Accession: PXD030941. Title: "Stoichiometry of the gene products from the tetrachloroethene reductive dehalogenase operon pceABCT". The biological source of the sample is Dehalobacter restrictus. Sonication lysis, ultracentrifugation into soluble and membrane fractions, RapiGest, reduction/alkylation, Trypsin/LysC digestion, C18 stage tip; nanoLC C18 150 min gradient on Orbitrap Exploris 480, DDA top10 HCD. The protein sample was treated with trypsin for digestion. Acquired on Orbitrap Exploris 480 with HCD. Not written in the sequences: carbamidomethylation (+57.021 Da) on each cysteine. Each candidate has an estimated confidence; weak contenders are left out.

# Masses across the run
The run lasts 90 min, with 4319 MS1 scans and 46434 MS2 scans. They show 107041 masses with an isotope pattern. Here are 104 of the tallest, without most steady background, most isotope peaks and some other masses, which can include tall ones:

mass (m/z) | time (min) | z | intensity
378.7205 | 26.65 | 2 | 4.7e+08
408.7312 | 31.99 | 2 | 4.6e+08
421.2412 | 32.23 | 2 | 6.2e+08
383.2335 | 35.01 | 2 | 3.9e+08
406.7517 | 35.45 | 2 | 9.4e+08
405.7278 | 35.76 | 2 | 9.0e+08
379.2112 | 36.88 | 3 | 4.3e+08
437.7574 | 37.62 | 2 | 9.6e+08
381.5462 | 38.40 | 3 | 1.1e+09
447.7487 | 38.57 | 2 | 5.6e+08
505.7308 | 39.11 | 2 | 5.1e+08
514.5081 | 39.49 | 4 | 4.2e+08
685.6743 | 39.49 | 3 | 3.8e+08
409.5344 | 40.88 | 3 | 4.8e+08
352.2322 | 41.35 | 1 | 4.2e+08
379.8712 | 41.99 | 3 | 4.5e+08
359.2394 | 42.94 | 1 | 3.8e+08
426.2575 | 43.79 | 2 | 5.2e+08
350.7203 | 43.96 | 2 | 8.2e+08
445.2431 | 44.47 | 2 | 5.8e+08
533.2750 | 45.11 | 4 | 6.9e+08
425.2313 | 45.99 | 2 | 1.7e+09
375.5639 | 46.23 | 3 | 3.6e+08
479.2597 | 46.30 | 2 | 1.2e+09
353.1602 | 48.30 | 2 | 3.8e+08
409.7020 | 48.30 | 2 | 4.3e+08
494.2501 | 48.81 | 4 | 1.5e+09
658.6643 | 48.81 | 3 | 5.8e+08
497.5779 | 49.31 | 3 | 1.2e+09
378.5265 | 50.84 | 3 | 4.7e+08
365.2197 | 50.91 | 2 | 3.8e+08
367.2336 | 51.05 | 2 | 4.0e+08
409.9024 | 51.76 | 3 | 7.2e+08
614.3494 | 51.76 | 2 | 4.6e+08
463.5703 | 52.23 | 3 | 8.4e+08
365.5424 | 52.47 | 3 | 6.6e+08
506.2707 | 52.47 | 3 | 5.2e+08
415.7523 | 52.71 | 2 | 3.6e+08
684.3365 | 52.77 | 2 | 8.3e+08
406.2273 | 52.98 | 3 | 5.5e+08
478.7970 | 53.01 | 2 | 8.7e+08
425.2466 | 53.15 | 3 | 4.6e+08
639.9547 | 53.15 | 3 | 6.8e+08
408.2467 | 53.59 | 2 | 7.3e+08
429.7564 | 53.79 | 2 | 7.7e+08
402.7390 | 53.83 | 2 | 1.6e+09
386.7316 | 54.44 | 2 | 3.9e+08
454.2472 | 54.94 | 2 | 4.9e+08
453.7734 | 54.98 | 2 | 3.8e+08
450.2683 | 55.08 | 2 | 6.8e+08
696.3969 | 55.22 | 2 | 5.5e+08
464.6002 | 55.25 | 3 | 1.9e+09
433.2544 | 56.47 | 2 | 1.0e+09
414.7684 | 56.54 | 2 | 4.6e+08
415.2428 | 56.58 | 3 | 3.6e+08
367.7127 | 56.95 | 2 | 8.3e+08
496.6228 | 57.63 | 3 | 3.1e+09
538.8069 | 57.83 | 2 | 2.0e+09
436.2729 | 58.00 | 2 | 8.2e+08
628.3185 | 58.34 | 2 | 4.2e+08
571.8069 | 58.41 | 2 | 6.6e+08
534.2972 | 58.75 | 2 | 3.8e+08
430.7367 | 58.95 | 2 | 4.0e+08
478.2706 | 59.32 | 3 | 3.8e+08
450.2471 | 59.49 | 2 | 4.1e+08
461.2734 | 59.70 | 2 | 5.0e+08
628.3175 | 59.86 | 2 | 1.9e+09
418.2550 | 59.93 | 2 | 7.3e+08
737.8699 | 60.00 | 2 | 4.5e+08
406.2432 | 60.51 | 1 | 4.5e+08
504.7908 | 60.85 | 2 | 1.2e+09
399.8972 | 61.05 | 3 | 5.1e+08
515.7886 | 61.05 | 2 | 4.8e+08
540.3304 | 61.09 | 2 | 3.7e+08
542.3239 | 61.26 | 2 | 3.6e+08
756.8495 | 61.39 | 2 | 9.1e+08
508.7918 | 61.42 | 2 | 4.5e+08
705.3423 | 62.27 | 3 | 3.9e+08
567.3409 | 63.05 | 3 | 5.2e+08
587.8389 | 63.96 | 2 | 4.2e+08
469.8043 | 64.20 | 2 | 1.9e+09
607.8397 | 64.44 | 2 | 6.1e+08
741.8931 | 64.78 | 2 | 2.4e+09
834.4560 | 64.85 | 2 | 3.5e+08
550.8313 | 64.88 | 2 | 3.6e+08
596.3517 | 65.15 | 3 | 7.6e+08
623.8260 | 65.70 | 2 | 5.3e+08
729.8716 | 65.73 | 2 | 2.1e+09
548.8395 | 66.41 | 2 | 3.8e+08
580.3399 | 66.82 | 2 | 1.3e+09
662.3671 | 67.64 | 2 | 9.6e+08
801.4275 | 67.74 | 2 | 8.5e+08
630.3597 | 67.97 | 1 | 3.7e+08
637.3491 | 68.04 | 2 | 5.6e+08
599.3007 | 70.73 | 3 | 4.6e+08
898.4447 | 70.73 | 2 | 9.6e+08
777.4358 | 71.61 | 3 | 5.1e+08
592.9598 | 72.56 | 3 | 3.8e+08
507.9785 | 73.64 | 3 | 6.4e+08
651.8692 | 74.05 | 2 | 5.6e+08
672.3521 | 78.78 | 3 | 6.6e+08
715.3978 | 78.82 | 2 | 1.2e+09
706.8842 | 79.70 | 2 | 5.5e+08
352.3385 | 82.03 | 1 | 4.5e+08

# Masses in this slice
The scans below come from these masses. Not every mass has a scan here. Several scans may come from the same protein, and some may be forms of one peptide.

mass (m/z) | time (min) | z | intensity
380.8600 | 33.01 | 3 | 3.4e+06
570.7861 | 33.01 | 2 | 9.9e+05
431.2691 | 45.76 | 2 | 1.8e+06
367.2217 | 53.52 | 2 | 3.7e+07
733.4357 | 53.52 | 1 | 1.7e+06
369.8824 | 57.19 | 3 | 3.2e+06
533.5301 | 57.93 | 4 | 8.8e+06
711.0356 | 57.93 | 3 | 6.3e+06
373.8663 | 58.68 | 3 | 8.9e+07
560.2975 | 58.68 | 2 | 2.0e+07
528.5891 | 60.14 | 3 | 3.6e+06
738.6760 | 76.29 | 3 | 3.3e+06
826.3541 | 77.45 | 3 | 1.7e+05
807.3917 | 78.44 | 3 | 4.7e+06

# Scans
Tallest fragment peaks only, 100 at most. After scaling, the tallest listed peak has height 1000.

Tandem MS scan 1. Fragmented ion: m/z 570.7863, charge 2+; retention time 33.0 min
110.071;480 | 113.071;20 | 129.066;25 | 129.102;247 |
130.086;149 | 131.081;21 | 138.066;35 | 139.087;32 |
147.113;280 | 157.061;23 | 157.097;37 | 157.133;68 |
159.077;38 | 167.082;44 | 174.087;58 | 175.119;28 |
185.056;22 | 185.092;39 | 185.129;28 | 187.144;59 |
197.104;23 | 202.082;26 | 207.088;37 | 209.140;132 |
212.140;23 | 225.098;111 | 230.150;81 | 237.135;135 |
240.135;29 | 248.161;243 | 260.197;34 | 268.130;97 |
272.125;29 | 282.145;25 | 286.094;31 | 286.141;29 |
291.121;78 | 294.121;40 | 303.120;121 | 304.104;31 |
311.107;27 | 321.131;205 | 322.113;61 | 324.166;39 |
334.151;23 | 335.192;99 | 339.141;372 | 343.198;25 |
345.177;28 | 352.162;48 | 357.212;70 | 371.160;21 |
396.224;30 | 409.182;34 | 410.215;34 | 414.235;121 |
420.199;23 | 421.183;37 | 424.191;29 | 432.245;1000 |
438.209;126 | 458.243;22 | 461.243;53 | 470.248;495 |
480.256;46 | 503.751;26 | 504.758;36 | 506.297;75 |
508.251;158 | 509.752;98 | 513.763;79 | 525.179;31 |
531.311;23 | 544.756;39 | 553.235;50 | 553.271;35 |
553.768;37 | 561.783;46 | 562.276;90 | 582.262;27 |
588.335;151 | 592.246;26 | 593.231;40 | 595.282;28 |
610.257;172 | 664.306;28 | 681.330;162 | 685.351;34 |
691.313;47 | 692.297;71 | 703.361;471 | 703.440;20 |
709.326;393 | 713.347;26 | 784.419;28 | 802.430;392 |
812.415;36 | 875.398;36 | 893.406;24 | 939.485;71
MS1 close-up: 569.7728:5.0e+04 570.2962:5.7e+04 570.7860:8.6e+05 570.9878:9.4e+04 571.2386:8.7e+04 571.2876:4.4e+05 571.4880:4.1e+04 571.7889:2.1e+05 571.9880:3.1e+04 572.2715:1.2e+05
Interpreted peaks: y1 = 147.113, y2 = 248.161, y3 = 335.192, y4 = 432.245, y5 = 531.311, y6 = 588.335, y7 = 703.361, y8 = 802.430, y9 = 939.485, y9(2+) = 470.248, y10(2+) = 513.763, b2 = 202.082, b3 = 339.141, b4 = 438.209, b5 = 553.235, b6 = 610.257, b7 = 709.326, b9 = 893.406, y1-18 = 129.102, y1-17 = 130.086, y2-18 = 230.150, y4-18 = 414.235, y7-18 = 685.351, y8-18 = 784.419, y9-18(2+) = 461.243, y10-18(2+) = 504.758, b2-17 = 185.056, b3-18 = 321.131, b3-17 = 322.113, b4-18 = 420.199, b4-17 = 421.183, b6-18 = 592.246, b6-17 = 593.231, b7-18 = 691.313, b7-17 = 692.297, b9-18 = 875.398, a2 = 174.087, a4 = 410.215, a6 = 582.262, a7 = 681.330, precursor-18(2+) = 561.783, precursor-17(2+) = 562.276, int(GV) = 157.097, int(PS-18) = 167.082, int(PS) = 185.092, int(SH-28) = 197.104, int(SH-18) = 207.088, int(HV-28) = 209.140, int(SH) = 225.098, int(HV) = 237.135, int(PST-18) = 268.130, int(VDG) = 272.125, int(PST) = 286.141, int(SHV) = 324.166, int(HVD) = 352.162, int(HVDG) = 409.182, imm. H = 110.071
Hits: {"NSHVDGVPSTK": "almost certain"}
From: Imidazoleglycerol-phosphate dehydratase (hisB, A0A857DIL6)

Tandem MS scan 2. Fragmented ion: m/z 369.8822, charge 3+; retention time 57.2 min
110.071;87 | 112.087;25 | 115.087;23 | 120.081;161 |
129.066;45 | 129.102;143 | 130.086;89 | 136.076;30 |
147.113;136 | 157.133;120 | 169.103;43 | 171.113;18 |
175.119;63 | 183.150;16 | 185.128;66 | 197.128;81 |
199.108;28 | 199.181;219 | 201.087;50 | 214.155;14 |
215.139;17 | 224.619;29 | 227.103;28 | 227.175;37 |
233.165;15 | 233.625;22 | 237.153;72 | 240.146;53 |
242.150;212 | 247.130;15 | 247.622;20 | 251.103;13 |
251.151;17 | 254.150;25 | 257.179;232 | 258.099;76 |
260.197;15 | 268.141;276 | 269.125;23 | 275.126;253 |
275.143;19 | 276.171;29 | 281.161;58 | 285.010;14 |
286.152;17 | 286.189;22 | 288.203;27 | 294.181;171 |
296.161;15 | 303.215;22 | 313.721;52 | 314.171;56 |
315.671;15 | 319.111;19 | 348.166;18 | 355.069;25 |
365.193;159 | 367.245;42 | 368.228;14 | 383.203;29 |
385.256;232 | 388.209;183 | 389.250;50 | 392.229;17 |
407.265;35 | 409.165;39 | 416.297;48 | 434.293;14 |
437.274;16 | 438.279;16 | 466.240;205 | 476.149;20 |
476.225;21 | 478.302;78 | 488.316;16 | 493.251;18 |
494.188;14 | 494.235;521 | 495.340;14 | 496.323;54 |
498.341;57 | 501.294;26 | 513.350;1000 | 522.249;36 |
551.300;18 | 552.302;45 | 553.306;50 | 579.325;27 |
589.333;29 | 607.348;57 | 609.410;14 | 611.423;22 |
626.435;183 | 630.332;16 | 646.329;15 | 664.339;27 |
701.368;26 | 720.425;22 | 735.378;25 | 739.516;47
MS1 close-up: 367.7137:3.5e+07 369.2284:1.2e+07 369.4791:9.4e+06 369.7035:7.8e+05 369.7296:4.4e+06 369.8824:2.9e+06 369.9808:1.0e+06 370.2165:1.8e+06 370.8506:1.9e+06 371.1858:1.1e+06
Interpreted peaks: y1 = 147.113, y2 = 294.181, y3 = 407.265, y4 = 478.302, y5 = 607.348, y6 = 720.425, b2 = 275.126, b3 = 388.209, b4 = 501.294, b4(2+) = 251.151, b5 = 630.332, b5(2+) = 315.671, b6 = 701.368, y1-18 = 129.102, y1-17 = 130.086, y2-18 = 276.171, y5-18 = 589.333, a2 = 247.130, int(LEA-18) = 296.161, int(LEA) = 314.171, imm. H = 110.071, imm. F = 120.081
Hits: {"HHILEALFK": "almost certain"}
From: Imidazoleglycerol-phosphate dehydratase (hisB, A0A857DIL6)

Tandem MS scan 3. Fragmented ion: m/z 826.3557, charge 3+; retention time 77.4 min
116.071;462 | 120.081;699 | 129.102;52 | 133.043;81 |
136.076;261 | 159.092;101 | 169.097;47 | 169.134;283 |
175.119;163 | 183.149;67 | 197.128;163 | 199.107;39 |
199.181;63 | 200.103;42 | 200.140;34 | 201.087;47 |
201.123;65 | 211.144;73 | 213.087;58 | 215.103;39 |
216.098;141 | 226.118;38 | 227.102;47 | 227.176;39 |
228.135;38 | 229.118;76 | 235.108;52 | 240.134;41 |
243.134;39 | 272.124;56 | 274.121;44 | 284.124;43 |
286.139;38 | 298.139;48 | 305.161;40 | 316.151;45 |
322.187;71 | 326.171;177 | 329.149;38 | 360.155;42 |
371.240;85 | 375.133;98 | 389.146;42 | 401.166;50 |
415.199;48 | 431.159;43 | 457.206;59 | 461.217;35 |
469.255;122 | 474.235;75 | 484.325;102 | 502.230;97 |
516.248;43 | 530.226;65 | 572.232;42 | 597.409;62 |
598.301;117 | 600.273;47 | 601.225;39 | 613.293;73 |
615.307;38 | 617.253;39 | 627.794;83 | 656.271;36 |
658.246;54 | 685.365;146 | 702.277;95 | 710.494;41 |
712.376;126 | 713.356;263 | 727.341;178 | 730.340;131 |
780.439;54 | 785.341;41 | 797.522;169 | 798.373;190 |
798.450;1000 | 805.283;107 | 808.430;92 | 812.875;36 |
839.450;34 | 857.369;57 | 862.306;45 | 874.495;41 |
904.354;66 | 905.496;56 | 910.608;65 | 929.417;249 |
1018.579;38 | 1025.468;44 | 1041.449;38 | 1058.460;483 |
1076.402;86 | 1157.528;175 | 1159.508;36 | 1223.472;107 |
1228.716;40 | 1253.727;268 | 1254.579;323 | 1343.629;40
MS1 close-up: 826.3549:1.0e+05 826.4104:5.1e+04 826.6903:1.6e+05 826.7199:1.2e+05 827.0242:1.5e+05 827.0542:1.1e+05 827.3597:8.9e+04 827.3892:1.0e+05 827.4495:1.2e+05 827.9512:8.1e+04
Interpreted peaks: y1 = 175.119, y2 = 322.187, y3 = 469.255, y4 = 598.301, y5 = 727.341, y6 = 798.373, y7 = 929.417, y8 = 1058.460, y9 = 1157.528, y10 = 1254.579, y10(2+) = 627.794, b2 = 215.103, b3 = 375.133, b5 = 601.225, b6 = 658.246, b7 = 805.283, b8 = 904.354, b10 = 1076.402, b11 = 1223.472, y2-17 = 305.161, int(VGD) = 272.124, int(PEG) = 284.124, int(PVE) = 326.171, int(DFP) = 360.155, int(PEGM(+15.99)) = 431.159, int(PEGM(+15.99)V) = 530.226, imm. F = 120.081, imm. C(cam) = 133.043
Hits: {"VDCPEGM(+15.99)VGDFPVEMAEEFFR": "almost certain"}
From: Imidazoleglycerol-phosphate dehydratase (hisB, A0A857DIL6)

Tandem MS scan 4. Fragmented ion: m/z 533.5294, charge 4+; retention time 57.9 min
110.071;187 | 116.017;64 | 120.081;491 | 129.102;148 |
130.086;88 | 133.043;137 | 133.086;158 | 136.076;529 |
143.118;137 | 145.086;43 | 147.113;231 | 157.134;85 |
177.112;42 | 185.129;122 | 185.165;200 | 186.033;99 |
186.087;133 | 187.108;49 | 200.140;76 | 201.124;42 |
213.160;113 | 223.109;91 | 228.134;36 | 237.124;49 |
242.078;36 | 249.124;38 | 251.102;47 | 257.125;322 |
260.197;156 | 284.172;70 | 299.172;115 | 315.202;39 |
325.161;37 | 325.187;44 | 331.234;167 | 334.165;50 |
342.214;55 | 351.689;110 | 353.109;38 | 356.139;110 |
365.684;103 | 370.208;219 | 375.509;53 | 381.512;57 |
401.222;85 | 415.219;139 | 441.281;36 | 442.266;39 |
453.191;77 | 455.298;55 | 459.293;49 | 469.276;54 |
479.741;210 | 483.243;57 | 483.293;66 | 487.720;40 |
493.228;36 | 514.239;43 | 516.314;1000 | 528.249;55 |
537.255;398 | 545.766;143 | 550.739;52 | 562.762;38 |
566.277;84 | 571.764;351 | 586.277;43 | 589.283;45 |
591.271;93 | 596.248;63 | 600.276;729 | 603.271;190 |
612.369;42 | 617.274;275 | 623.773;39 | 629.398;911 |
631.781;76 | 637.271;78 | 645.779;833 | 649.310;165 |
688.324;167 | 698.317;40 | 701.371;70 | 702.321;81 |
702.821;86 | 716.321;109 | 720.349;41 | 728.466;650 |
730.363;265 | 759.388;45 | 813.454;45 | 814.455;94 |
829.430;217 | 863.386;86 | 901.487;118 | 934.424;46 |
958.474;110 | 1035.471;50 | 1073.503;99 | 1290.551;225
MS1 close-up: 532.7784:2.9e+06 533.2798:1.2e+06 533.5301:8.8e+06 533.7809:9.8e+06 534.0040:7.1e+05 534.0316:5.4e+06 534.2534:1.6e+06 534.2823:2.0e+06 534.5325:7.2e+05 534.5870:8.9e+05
Interpreted peaks: y1 = 147.113, y2 = 260.197, y3 = 331.234, y4 = 459.293, y5 = 516.314, y6 = 629.398, y6(2+) = 315.202, y7 = 728.466, y13(2+) = 701.371, b5 = 617.274, b6 = 730.363, b6(2+) = 365.684, b7 = 829.430, b7(2+) = 415.219, b8 = 958.474, b8(2+) = 479.741, b9 = 1073.503, b9(2+) = 537.255, b11 = 1290.551, b11(2+) = 645.779, b12(2+) = 702.321, y1-18 = 129.102, y1-17 = 130.086, y4-18 = 441.281, y4-17 = 442.266, y6-17 = 612.369, b9-18(2+) = 528.249, b11-17(2+) = 637.271, a2 = 187.108, a5 = 589.283, int(AL-28) = 157.134, int(AL) = 185.129, int(LV-28) = 185.165, int(GQ) = 186.087, int(LV) = 213.160, int(GQA) = 257.125, int(LGQ) = 299.172, int(LGQA) = 370.208, imm. H = 110.071, imm. C(cam) = 133.043, b12(2+) iso1 = 702.821
Hits: {"VDQHHLVEDCGIVLGQALK": "almost certain"}
From: Imidazoleglycerol-phosphate dehydratase (hisB, A0A857DIL6)

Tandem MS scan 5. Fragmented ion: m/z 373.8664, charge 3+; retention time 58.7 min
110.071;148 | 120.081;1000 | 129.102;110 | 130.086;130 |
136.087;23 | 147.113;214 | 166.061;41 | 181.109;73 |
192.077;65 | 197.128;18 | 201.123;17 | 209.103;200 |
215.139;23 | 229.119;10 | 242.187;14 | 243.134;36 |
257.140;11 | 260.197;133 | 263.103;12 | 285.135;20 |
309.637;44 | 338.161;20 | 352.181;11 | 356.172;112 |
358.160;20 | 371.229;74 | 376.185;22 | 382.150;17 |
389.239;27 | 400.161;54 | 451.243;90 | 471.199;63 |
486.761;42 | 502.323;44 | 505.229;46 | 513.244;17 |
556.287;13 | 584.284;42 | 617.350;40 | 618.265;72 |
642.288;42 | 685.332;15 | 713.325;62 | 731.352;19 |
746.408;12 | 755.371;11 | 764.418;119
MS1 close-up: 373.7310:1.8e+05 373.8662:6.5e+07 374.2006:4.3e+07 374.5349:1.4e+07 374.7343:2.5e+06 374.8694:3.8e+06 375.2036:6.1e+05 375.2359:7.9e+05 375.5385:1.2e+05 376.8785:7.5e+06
Interpreted peaks: y1 = 147.113, y2 = 260.197, y3 = 389.239, y4 = 502.323, y5 = 617.350, y6 = 764.418, y7(2+) = 451.243, y8(2+) = 486.761, b3 = 356.172, b5 = 618.265, b5(2+) = 309.637, b6 = 731.352, y1-18 = 129.102, y1-17 = 130.086, y2-18 = 242.187, y3-18 = 371.229, y6-18 = 746.408, b3-18 = 338.161, int(AH-28) = 181.109, int(DL-28) = 201.123, int(AH) = 209.103, int(LE-28) = 215.139, int(DL) = 229.119, int(LE) = 243.134, int(HF-28) = 257.140, int(FD) = 263.103, int(HF) = 285.135, int(DLE) = 358.160, int(FDL) = 376.185, int(HFD) = 400.161, int(AHFD) = 471.199, int(FDLE) = 505.229, int(HFDL) = 513.244, imm. H = 110.071, imm. F = 120.081
Hits: {"FAHFDLEIK": "almost certain"}
From: Imidazoleglycerol-phosphate dehydratase (hisB, A0A857DIL6)

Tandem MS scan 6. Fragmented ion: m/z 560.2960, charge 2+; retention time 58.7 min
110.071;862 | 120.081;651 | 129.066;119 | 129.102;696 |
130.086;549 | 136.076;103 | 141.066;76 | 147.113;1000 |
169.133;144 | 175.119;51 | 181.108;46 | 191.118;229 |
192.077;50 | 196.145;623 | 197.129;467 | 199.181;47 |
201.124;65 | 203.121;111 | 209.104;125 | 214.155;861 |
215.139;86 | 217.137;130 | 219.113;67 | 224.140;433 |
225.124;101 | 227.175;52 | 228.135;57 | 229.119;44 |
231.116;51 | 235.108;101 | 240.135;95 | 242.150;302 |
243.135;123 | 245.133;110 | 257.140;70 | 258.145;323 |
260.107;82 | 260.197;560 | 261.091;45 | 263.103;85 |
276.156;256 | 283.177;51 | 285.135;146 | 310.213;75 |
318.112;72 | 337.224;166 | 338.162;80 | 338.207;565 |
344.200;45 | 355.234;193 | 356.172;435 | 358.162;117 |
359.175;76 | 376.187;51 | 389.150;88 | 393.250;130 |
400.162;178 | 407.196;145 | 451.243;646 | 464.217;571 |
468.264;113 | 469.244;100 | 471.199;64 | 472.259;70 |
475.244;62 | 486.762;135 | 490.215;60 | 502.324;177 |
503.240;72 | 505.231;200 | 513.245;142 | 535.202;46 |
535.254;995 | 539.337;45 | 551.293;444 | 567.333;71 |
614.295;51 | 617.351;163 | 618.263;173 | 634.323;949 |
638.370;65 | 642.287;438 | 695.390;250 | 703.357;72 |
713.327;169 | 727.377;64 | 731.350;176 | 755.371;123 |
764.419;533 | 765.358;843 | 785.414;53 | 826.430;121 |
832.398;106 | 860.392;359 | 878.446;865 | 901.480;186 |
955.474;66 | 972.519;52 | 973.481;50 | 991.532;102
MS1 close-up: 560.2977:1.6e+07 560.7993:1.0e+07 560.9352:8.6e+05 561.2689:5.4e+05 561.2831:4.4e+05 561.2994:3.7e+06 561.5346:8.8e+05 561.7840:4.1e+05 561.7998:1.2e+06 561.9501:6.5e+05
Same neutral mass as scan 5, at another charge and at about the same time. The peaks in common include scan 5's b6, y1, y2, y4, y5, y6, y7(2+) and y8(2+).
Interpreted peaks: y1 = 147.113, y2 = 260.197, y4 = 502.324, y5 = 617.351, y6 = 764.419, y7 = 901.480, y7(2+) = 451.243, y8 = 972.519, y8(2+) = 486.762, b2 = 219.113, b3 = 356.172, b4 = 503.240, b5 = 618.263, b6 = 731.350, b7 = 860.392, b8 = 973.481, y1-18 = 129.102, y1-17 = 130.086, b3-18 = 338.162, b8-18 = 955.474, a2 = 191.118, a4 = 475.244, a6 = 703.357, a7 = 832.398, precursor-18(2+) = 551.293, int(DLE) = 358.162, int(FDL) = 376.187, int(HFD) = 400.162, int(AHFD) = 471.199, int(FDLE) = 505.231, int(HFDL) = 513.245, imm. H = 110.071, imm. F = 120.081
Hits: {"FAHFDLEIK": "almost certain"}
From: Imidazoleglycerol-phosphate dehydratase (hisB, A0A857DIL6)
Probable second peptide in the scan: QLLMVAGMEK, 2+, precursor 560.30. Ions: b2 = 242.150, y2 = 276.156, b3 = 355.234, y3 = 407.196, y4 = 464.217, y5 = 535.254, y6 = 634.323, y8 = 878.446, y9 = 991.532

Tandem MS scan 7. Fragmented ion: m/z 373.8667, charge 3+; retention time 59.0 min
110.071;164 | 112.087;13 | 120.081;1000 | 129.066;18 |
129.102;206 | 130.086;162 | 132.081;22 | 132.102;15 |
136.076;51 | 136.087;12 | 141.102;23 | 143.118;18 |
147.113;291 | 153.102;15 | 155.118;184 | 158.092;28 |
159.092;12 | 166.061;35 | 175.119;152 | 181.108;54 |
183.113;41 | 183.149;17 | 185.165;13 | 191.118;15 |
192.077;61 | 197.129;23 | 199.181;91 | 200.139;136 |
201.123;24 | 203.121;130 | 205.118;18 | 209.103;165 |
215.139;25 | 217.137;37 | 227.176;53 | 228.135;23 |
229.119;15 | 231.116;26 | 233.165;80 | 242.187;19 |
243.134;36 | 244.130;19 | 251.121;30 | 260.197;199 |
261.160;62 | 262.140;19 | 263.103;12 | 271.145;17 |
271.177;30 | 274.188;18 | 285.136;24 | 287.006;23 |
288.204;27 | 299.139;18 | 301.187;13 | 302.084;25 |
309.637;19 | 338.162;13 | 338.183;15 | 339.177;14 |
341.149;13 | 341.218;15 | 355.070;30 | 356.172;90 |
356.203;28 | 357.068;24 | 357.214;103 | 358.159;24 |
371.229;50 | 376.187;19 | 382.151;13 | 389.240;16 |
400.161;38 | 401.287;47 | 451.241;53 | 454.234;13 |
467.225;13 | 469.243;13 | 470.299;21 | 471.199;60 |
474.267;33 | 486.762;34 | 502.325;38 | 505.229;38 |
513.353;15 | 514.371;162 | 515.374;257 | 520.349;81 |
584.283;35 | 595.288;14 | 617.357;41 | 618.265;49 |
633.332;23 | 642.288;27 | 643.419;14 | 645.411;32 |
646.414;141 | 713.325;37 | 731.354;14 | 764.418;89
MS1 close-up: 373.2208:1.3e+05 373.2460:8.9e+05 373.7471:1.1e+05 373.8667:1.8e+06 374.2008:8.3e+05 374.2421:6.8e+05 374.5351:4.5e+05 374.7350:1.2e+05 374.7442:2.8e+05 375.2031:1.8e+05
Same neutral mass as scan 6, in a different charge state and at about the same time. Recurring here: that scan's b6, y1, y2, y4, y5, y6, y7(2+) and y8(2+).
Interpreted peaks: y1 = 147.113, y2 = 260.197, y3 = 389.240, y4 = 502.325, y5 = 617.357, y6 = 764.418, y7(2+) = 451.241, y8(2+) = 486.762, b3 = 356.172, b5 = 618.265, b5(2+) = 309.637, b6 = 731.354, y1-18 = 129.102, y1-17 = 130.086, y2-18 = 242.187, y3-18 = 371.229, b3-18 = 338.162, a2 = 191.118, int(DLE) = 358.159, int(FDL) = 376.187, int(HFD) = 400.161, int(AHFD) = 471.199, int(FDLE) = 505.229, imm. H = 110.071, imm. F = 120.081
Hits: {"FAHFDLEIK": "almost certain"}
From: Imidazoleglycerol-phosphate dehydratase (hisB, A0A857DIL6)

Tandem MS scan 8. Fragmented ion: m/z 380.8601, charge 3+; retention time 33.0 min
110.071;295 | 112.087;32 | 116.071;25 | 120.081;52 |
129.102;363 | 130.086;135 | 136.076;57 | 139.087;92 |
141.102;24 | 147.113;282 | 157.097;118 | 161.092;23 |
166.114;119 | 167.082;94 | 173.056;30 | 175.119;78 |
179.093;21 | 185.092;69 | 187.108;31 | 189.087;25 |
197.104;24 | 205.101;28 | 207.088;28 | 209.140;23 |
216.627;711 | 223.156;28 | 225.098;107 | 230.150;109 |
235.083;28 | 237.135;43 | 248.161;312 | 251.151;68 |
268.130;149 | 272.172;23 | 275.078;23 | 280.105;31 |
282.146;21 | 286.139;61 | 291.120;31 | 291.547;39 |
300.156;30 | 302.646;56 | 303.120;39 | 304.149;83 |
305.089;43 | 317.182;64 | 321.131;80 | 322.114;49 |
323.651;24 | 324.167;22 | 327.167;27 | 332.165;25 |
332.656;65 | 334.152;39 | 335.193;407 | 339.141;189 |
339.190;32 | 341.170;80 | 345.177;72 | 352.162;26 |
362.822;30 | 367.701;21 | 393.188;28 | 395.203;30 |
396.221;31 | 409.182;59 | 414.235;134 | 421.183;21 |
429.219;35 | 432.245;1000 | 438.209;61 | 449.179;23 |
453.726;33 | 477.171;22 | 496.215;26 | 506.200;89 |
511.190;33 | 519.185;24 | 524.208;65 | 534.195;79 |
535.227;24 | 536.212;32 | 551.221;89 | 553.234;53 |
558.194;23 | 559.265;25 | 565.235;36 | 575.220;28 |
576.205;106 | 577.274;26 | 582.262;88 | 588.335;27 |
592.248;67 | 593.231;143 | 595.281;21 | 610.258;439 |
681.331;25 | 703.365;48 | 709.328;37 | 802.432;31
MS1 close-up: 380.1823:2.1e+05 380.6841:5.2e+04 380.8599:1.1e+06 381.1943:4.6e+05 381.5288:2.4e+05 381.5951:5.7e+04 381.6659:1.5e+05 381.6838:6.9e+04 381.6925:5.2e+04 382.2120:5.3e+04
The same neutral mass as scan 1, in a different charge state and at about the same time. Shared peaks include that scan's b7, y1, y2, y3, y4, y6, y7 and y8.
Interpreted peaks: y1 = 147.113, y2 = 248.161, y3 = 335.193, y4 = 432.245, y4(2+) = 216.627, y6 = 588.335, y7 = 703.365, y8 = 802.432, b3 = 339.141, b4 = 438.209, b5 = 553.234, b6 = 610.258, b7 = 709.328, y1-18 = 129.102, y1-17 = 130.086, y2-18 = 230.150, y2-17(2+) = 116.071, y3-18 = 317.182, y4-18 = 414.235, b3-18 = 321.131, b3-17 = 322.114, b4-17 = 421.183, b5-18 = 535.227, b5-17 = 536.212, b6-18 = 592.248, b6-17 = 593.231, a6 = 582.262, a7 = 681.331, int(GV) = 157.097, int(ST-28) = 161.092, int(PS-18) = 167.082, int(DG) = 173.056, int(PS) = 185.092, int(ST) = 189.087, int(SH-28) = 197.104, int(SH-18) = 207.088, int(HV-28) = 209.140, int(SH) = 225.098, int(HV) = 237.135, int(PST-18) = 268.130, int(PST) = 286.139, int(SHV) = 324.167, int(HVD) = 352.162, int(HVDG) = 409.182, imm. H = 110.071
Hits: {"NSHVDGVPSTK": "almost certain"}
From: Imidazoleglycerol-phosphate dehydratase (hisB, A0A857DIL6)

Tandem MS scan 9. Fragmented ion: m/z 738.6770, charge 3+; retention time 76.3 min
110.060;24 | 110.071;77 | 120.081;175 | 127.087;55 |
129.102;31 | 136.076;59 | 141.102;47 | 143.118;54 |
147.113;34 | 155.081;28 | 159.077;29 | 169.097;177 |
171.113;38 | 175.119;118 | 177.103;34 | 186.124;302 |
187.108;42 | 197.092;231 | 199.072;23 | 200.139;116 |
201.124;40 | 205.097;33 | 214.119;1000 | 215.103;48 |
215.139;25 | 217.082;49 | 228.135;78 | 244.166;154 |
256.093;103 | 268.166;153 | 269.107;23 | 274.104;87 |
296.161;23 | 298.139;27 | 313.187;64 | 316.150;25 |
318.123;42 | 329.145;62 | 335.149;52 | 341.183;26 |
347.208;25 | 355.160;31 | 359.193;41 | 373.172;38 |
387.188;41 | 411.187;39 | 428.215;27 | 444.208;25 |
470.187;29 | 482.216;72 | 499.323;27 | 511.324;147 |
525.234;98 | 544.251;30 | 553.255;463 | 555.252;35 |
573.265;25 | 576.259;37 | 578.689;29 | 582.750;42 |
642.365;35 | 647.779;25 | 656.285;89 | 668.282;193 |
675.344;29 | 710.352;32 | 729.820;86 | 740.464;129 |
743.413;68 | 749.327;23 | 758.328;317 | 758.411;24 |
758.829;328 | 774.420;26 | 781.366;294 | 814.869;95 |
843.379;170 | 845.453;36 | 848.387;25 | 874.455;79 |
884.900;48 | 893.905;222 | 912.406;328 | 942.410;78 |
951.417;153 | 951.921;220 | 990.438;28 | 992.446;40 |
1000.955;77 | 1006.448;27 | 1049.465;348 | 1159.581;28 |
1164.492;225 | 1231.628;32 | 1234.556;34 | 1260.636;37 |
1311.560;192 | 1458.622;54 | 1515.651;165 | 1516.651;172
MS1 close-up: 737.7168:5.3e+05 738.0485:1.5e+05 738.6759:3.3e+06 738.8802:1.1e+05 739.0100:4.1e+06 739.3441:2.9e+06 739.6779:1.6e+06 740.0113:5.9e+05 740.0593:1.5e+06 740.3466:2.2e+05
Interpreted peaks: y1 = 175.119, y2 = 335.149, y3 = 482.216, y4 = 553.255, y5 = 668.282, y6 = 781.366, y7 = 912.406, y8 = 1049.465, y8(2+) = 525.234, y9 = 1164.492, y9(2+) = 582.750, y10 = 1311.560, y10(2+) = 656.285, y11 = 1458.622, y11(2+) = 729.820, y12 = 1515.651, y12(2+) = 758.328, y13(2+) = 814.869, y14(2+) = 843.379, y15(2+) = 893.905, y16(2+) = 951.417, y17(2+) = 1000.955, b2 = 214.119, b3 = 313.187, b4 = 428.215, y2-17 = 318.123, y12-18(2+) = 749.327, y15-18(2+) = 884.900, y16-18(2+) = 942.410, y17-17(2+) = 992.446, b2-17 = 197.092, b3-17 = 296.161, b4-17 = 411.187, a2 = 186.124, int(GI-28) = 143.118, int(TG) = 159.077, int(GI) = 171.113, int(GF-28) = 177.103, int(VD-28) = 187.108, int(DT-18) = 199.072, int(GF) = 205.097, int(VD) = 215.103, int(DT) = 217.082, int(GIG) = 228.135, int(DTG-18) = 256.093, int(HM) = 269.107, int(DTG) = 274.104, int(VDT-18) = 298.139, int(VDT) = 316.150, int(NVD) = 329.145, int(VDTG) = 373.172, int(DTGI) = 387.188, imm. H = 110.071, imm. F = 120.081, y12(2+) iso1 = 758.829, y16(2+) iso1 = 951.921, y12 iso1 = 1516.651
Hits: {"VNVDTGIGFFDHMLDAFCR": "almost certain"}
From: Imidazoleglycerol-phosphate dehydratase (hisB, A0A857DIL6)

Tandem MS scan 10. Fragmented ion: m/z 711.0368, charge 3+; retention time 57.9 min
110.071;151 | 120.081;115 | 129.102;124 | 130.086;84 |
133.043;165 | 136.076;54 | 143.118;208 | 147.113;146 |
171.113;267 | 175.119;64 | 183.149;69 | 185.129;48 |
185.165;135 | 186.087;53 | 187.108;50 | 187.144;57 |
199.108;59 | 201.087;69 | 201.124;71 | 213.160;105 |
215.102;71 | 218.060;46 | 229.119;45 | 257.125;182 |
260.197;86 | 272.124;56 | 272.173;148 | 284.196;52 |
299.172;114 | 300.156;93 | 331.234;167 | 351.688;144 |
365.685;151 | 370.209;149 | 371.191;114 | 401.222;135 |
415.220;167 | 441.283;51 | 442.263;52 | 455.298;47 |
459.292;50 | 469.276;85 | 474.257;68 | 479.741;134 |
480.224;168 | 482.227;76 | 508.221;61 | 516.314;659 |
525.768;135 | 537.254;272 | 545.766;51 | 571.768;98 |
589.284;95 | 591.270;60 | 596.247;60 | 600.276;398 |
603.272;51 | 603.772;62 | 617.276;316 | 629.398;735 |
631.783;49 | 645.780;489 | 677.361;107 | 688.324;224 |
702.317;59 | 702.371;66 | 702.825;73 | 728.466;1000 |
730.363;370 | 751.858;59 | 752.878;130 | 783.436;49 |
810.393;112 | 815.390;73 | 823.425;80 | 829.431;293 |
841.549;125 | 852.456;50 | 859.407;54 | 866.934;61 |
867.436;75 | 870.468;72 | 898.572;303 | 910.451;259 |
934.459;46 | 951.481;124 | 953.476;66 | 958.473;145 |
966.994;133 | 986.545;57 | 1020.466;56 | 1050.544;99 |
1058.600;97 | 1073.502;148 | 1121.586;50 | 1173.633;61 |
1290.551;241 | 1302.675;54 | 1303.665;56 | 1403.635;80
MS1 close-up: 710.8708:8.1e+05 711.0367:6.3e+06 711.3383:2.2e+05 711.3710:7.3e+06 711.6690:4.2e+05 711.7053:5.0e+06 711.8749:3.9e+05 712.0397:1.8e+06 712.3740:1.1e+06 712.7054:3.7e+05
The same neutral mass as scan 4, at another charge and at about the same time. Shared peaks include scan 4's b12(2+), y1, y2, y3, y4, y5, y6 and y7.
Interpreted peaks: y1 = 147.113, y2 = 260.197, y3 = 331.234, y4 = 459.292, y5 = 516.314, y6 = 629.398, y7 = 728.466, y8 = 841.549, y9 = 898.572, y10 = 1058.600, y11 = 1173.633, y12 = 1302.675, b2 = 215.102, b4 = 480.224, b5 = 617.276, b6 = 730.363, b6(2+) = 365.685, b7 = 829.431, b7(2+) = 415.220, b8 = 958.473, b8(2+) = 479.741, b9 = 1073.502, b9(2+) = 537.254, b11 = 1290.551, b11(2+) = 645.780, b12 = 1403.635, b12(2+) = 702.317, b13(2+) = 751.858, y1-18 = 129.102, y1-17 = 130.086, y4-18 = 441.283, y4-17 = 442.263, a2 = 187.108, a5 = 589.284, a6 = 702.371, int(GI-28) = 143.118, int(GI) = 171.113, int(AL) = 185.129, int(LV-28) = 185.165, int(GQ) = 186.087, int(VE-28) = 201.124, int(LV) = 213.160, int(CG) = 218.060, int(VE) = 229.119, int(GQA) = 257.125, int(LGQ) = 299.172, int(LGQA) = 370.209, imm. H = 110.071, imm. C(cam) = 133.043, b12(2+) iso1 = 702.825
Hits: {"VDQHHLVEDCGIVLGQALK": "almost certain"}
From: Imidazoleglycerol-phosphate dehydratase (hisB, A0A857DIL6)

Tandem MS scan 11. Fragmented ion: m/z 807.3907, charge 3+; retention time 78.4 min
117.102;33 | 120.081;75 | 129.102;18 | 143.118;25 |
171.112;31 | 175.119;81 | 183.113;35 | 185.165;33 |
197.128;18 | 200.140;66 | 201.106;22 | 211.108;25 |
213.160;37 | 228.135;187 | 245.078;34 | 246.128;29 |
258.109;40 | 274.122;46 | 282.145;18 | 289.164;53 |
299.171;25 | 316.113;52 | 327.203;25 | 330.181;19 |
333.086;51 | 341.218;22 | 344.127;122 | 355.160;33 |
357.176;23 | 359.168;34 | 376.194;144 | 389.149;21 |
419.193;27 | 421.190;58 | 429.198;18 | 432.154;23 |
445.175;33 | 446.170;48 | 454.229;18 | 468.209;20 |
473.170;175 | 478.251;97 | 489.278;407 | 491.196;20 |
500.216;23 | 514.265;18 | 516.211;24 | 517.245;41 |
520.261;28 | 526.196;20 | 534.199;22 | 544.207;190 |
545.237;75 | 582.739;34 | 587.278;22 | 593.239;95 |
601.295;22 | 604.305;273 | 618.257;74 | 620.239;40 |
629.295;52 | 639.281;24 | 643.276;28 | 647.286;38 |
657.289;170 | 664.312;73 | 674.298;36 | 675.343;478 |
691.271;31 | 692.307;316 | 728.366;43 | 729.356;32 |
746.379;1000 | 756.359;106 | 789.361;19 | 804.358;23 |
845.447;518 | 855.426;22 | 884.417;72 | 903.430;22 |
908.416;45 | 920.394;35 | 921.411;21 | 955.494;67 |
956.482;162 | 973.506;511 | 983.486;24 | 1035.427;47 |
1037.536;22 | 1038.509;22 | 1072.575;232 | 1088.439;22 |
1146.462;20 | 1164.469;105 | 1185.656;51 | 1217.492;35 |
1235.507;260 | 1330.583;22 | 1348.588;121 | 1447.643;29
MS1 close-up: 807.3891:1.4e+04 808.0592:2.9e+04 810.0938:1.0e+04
Interpreted peaks: y1 = 175.119, y2 = 289.164, y3 = 376.194, y4 = 489.278, y5 = 604.305, y6 = 675.343, y7 = 746.379, y8 = 845.447, y9 = 973.506, y10 = 1072.575, y11 = 1185.656, b4 = 432.154, b5 = 545.237, b6 = 692.307, b7 = 789.361, b8 = 920.394, b9 = 1035.427, b10 = 1164.469, b11 = 1235.507, b12 = 1348.588, y3-17 = 359.168, y5-17 = 587.278, y7-18 = 728.366, y7-17 = 729.356, y9-18 = 955.494, y9-17 = 956.482, y9-18(2+) = 478.251, b6-18 = 674.298, b10-18 = 1146.462, b11-18 = 1217.492, b12-18 = 1330.583, a2 = 129.102, a5 = 517.245, a6 = 664.312, int(VA-28) = 143.118, int(VA) = 171.112, int(LV-28) = 185.165, int(VQ-28) = 200.140, int(LV) = 213.160, int(VQ) = 228.135, int(DE) = 245.078, int(CL-28) = 246.128, int(AAD) = 258.109, int(CL) = 274.122, int(QVA) = 299.171, int(DEA) = 316.113, int(VQV) = 327.203, int(GDC) = 333.086, int(LVQ) = 341.218, int(PMD) = 344.127, int(VAAD) = 357.176, int(DCL) = 389.149, int(CLF) = 421.190, int(DEAL) = 429.198, int(GDCL) = 446.170, int(PMDE) = 473.170, int(FPMD) = 491.196, int(PMDEA) = 544.207, int(PMDEAL) = 657.289, imm. F = 120.081
Hits: {"VGDCLFPMDEALVQVAADISNR": "almost certain"}
From: Imidazoleglycerol-phosphate dehydratase (hisB, A0A857DIL6)

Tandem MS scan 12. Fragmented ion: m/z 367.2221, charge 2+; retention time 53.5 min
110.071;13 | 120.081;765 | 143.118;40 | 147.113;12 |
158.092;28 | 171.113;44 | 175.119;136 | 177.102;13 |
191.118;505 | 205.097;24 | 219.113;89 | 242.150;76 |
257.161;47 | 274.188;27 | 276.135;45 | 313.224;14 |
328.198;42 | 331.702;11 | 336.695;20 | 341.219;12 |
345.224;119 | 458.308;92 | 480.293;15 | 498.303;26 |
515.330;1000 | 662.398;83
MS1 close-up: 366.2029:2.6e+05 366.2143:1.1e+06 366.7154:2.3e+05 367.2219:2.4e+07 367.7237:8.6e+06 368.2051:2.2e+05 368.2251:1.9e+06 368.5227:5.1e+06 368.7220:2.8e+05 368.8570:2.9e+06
Interpreted peaks: y1 = 175.119, y2 = 274.188, y3 = 345.224, y4 = 458.308, y5 = 515.330, y6 = 662.398, y6(2+) = 331.702, b2 = 219.113, b3 = 276.135, y1-17 = 158.092, y2-17 = 257.161, y3-17 = 328.198, y5-17 = 498.303, a2 = 191.118, int(GL-28) = 143.118, int(GL) = 171.113, int(FG-28) = 177.102, int(FG) = 205.097, int(GLA) = 242.150, int(GLAV) = 341.219, imm. F = 120.081
Hits: {"AFGLAVR": "highly likely"}
From: Imidazoleglycerol-phosphate dehydratase (hisB, A0A857DIL6)

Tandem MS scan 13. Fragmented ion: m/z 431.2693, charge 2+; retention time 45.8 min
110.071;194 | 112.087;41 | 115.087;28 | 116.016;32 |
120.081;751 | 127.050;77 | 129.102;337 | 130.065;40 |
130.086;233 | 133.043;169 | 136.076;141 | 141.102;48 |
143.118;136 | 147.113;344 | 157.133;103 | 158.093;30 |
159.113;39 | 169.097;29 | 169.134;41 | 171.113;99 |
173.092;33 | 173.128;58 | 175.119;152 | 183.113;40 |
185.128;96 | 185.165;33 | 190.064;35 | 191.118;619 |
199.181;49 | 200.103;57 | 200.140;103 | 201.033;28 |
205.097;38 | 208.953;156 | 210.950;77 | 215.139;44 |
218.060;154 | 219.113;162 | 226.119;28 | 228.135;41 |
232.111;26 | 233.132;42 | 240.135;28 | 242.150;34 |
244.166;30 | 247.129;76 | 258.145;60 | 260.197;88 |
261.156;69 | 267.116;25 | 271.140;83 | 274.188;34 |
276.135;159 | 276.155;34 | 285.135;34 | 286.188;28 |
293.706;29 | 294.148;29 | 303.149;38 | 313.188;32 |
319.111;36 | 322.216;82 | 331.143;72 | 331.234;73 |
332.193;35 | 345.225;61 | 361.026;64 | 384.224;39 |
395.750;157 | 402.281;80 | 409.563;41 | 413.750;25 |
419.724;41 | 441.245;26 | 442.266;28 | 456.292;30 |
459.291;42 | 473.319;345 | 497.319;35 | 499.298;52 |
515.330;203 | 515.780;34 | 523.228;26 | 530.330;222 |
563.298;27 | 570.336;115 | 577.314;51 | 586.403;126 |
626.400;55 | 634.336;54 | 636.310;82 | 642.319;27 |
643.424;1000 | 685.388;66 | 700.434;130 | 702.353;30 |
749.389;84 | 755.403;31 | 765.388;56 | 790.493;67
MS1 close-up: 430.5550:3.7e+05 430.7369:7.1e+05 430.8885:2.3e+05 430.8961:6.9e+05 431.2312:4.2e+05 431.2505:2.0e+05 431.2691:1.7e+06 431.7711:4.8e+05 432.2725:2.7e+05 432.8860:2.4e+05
Compared with scan 12, the neutral mass is about 128.09 Da heavier. Recurring here: that scan's b2 and b3. Moved by the same mass: that scan's y2 to 402.281 (y3 here), y3 to 473.319 (y4 here), y4 to 586.403 (y5 here), y5 to 643.424 (y6 here), y6 to 790.493 (y7 here).
Interpreted peaks: y1 = 147.113, y3 = 402.281, y4 = 473.319, y5 = 586.403, y5(2+) = 293.706, y6 = 643.424, y6(2+) = 322.216, y7 = 790.493, y7(2+) = 395.750, b2 = 219.113, b3 = 276.135, y1-18 = 129.102, y1-17 = 130.086, y2-17 = 286.188, y4-17 = 456.292, y6-17 = 626.400, a2 = 191.118, int(GL-28) = 143.118, int(LA-28) = 157.133, int(GL) = 171.113, int(LA) = 185.128, int(FG) = 205.097, int(GLA) = 242.150, imm. R-17 = 112.087, imm. F = 120.081
Hits: {"AFGLAVRK": "almost certain"}
From: Imidazoleglycerol-phosphate dehydratase (hisB, A0A857DIL6)

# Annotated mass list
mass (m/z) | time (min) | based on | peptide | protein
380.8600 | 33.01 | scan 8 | NSHVDGVPSTK | hisB
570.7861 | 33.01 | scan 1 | NSHVDGVPSTK | hisB
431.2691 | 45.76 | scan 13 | AFGLAVRK | hisB
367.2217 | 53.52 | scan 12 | AFGLAVR | hisB
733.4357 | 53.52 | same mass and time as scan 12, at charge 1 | AFGLAVR | hisB
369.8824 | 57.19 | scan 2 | HHILEALFK | hisB
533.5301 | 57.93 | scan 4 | VDQHHLVEDCGIVLGQALK | hisB
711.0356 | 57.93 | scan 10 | VDQHHLVEDCGIVLGQALK | hisB
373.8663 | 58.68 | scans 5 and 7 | FAHFDLEIK | hisB
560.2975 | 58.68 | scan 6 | FAHFDLEIK | hisB
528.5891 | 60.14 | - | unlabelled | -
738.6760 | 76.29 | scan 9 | VNVDTGIGFFDHMLDAFCR | hisB
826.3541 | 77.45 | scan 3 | VDCPEGM(+15.99)VGDFPVEMAEEFFR | hisB
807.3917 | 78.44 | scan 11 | VGDCLFPMDEALVQVAADISNR | hisB

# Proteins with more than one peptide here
- Scans 1, 2, 3, 4, 5, 6, 7, 8, 9, 10, 11, 12 and 13: 9 peptides of Imidazoleglycerol-phosphate dehydratase (hisB, A0A857DIL6). These scans cover residues 27-54, 61-79, 91-112, 119-139, 160-168 and 173-191 of its 194 residues.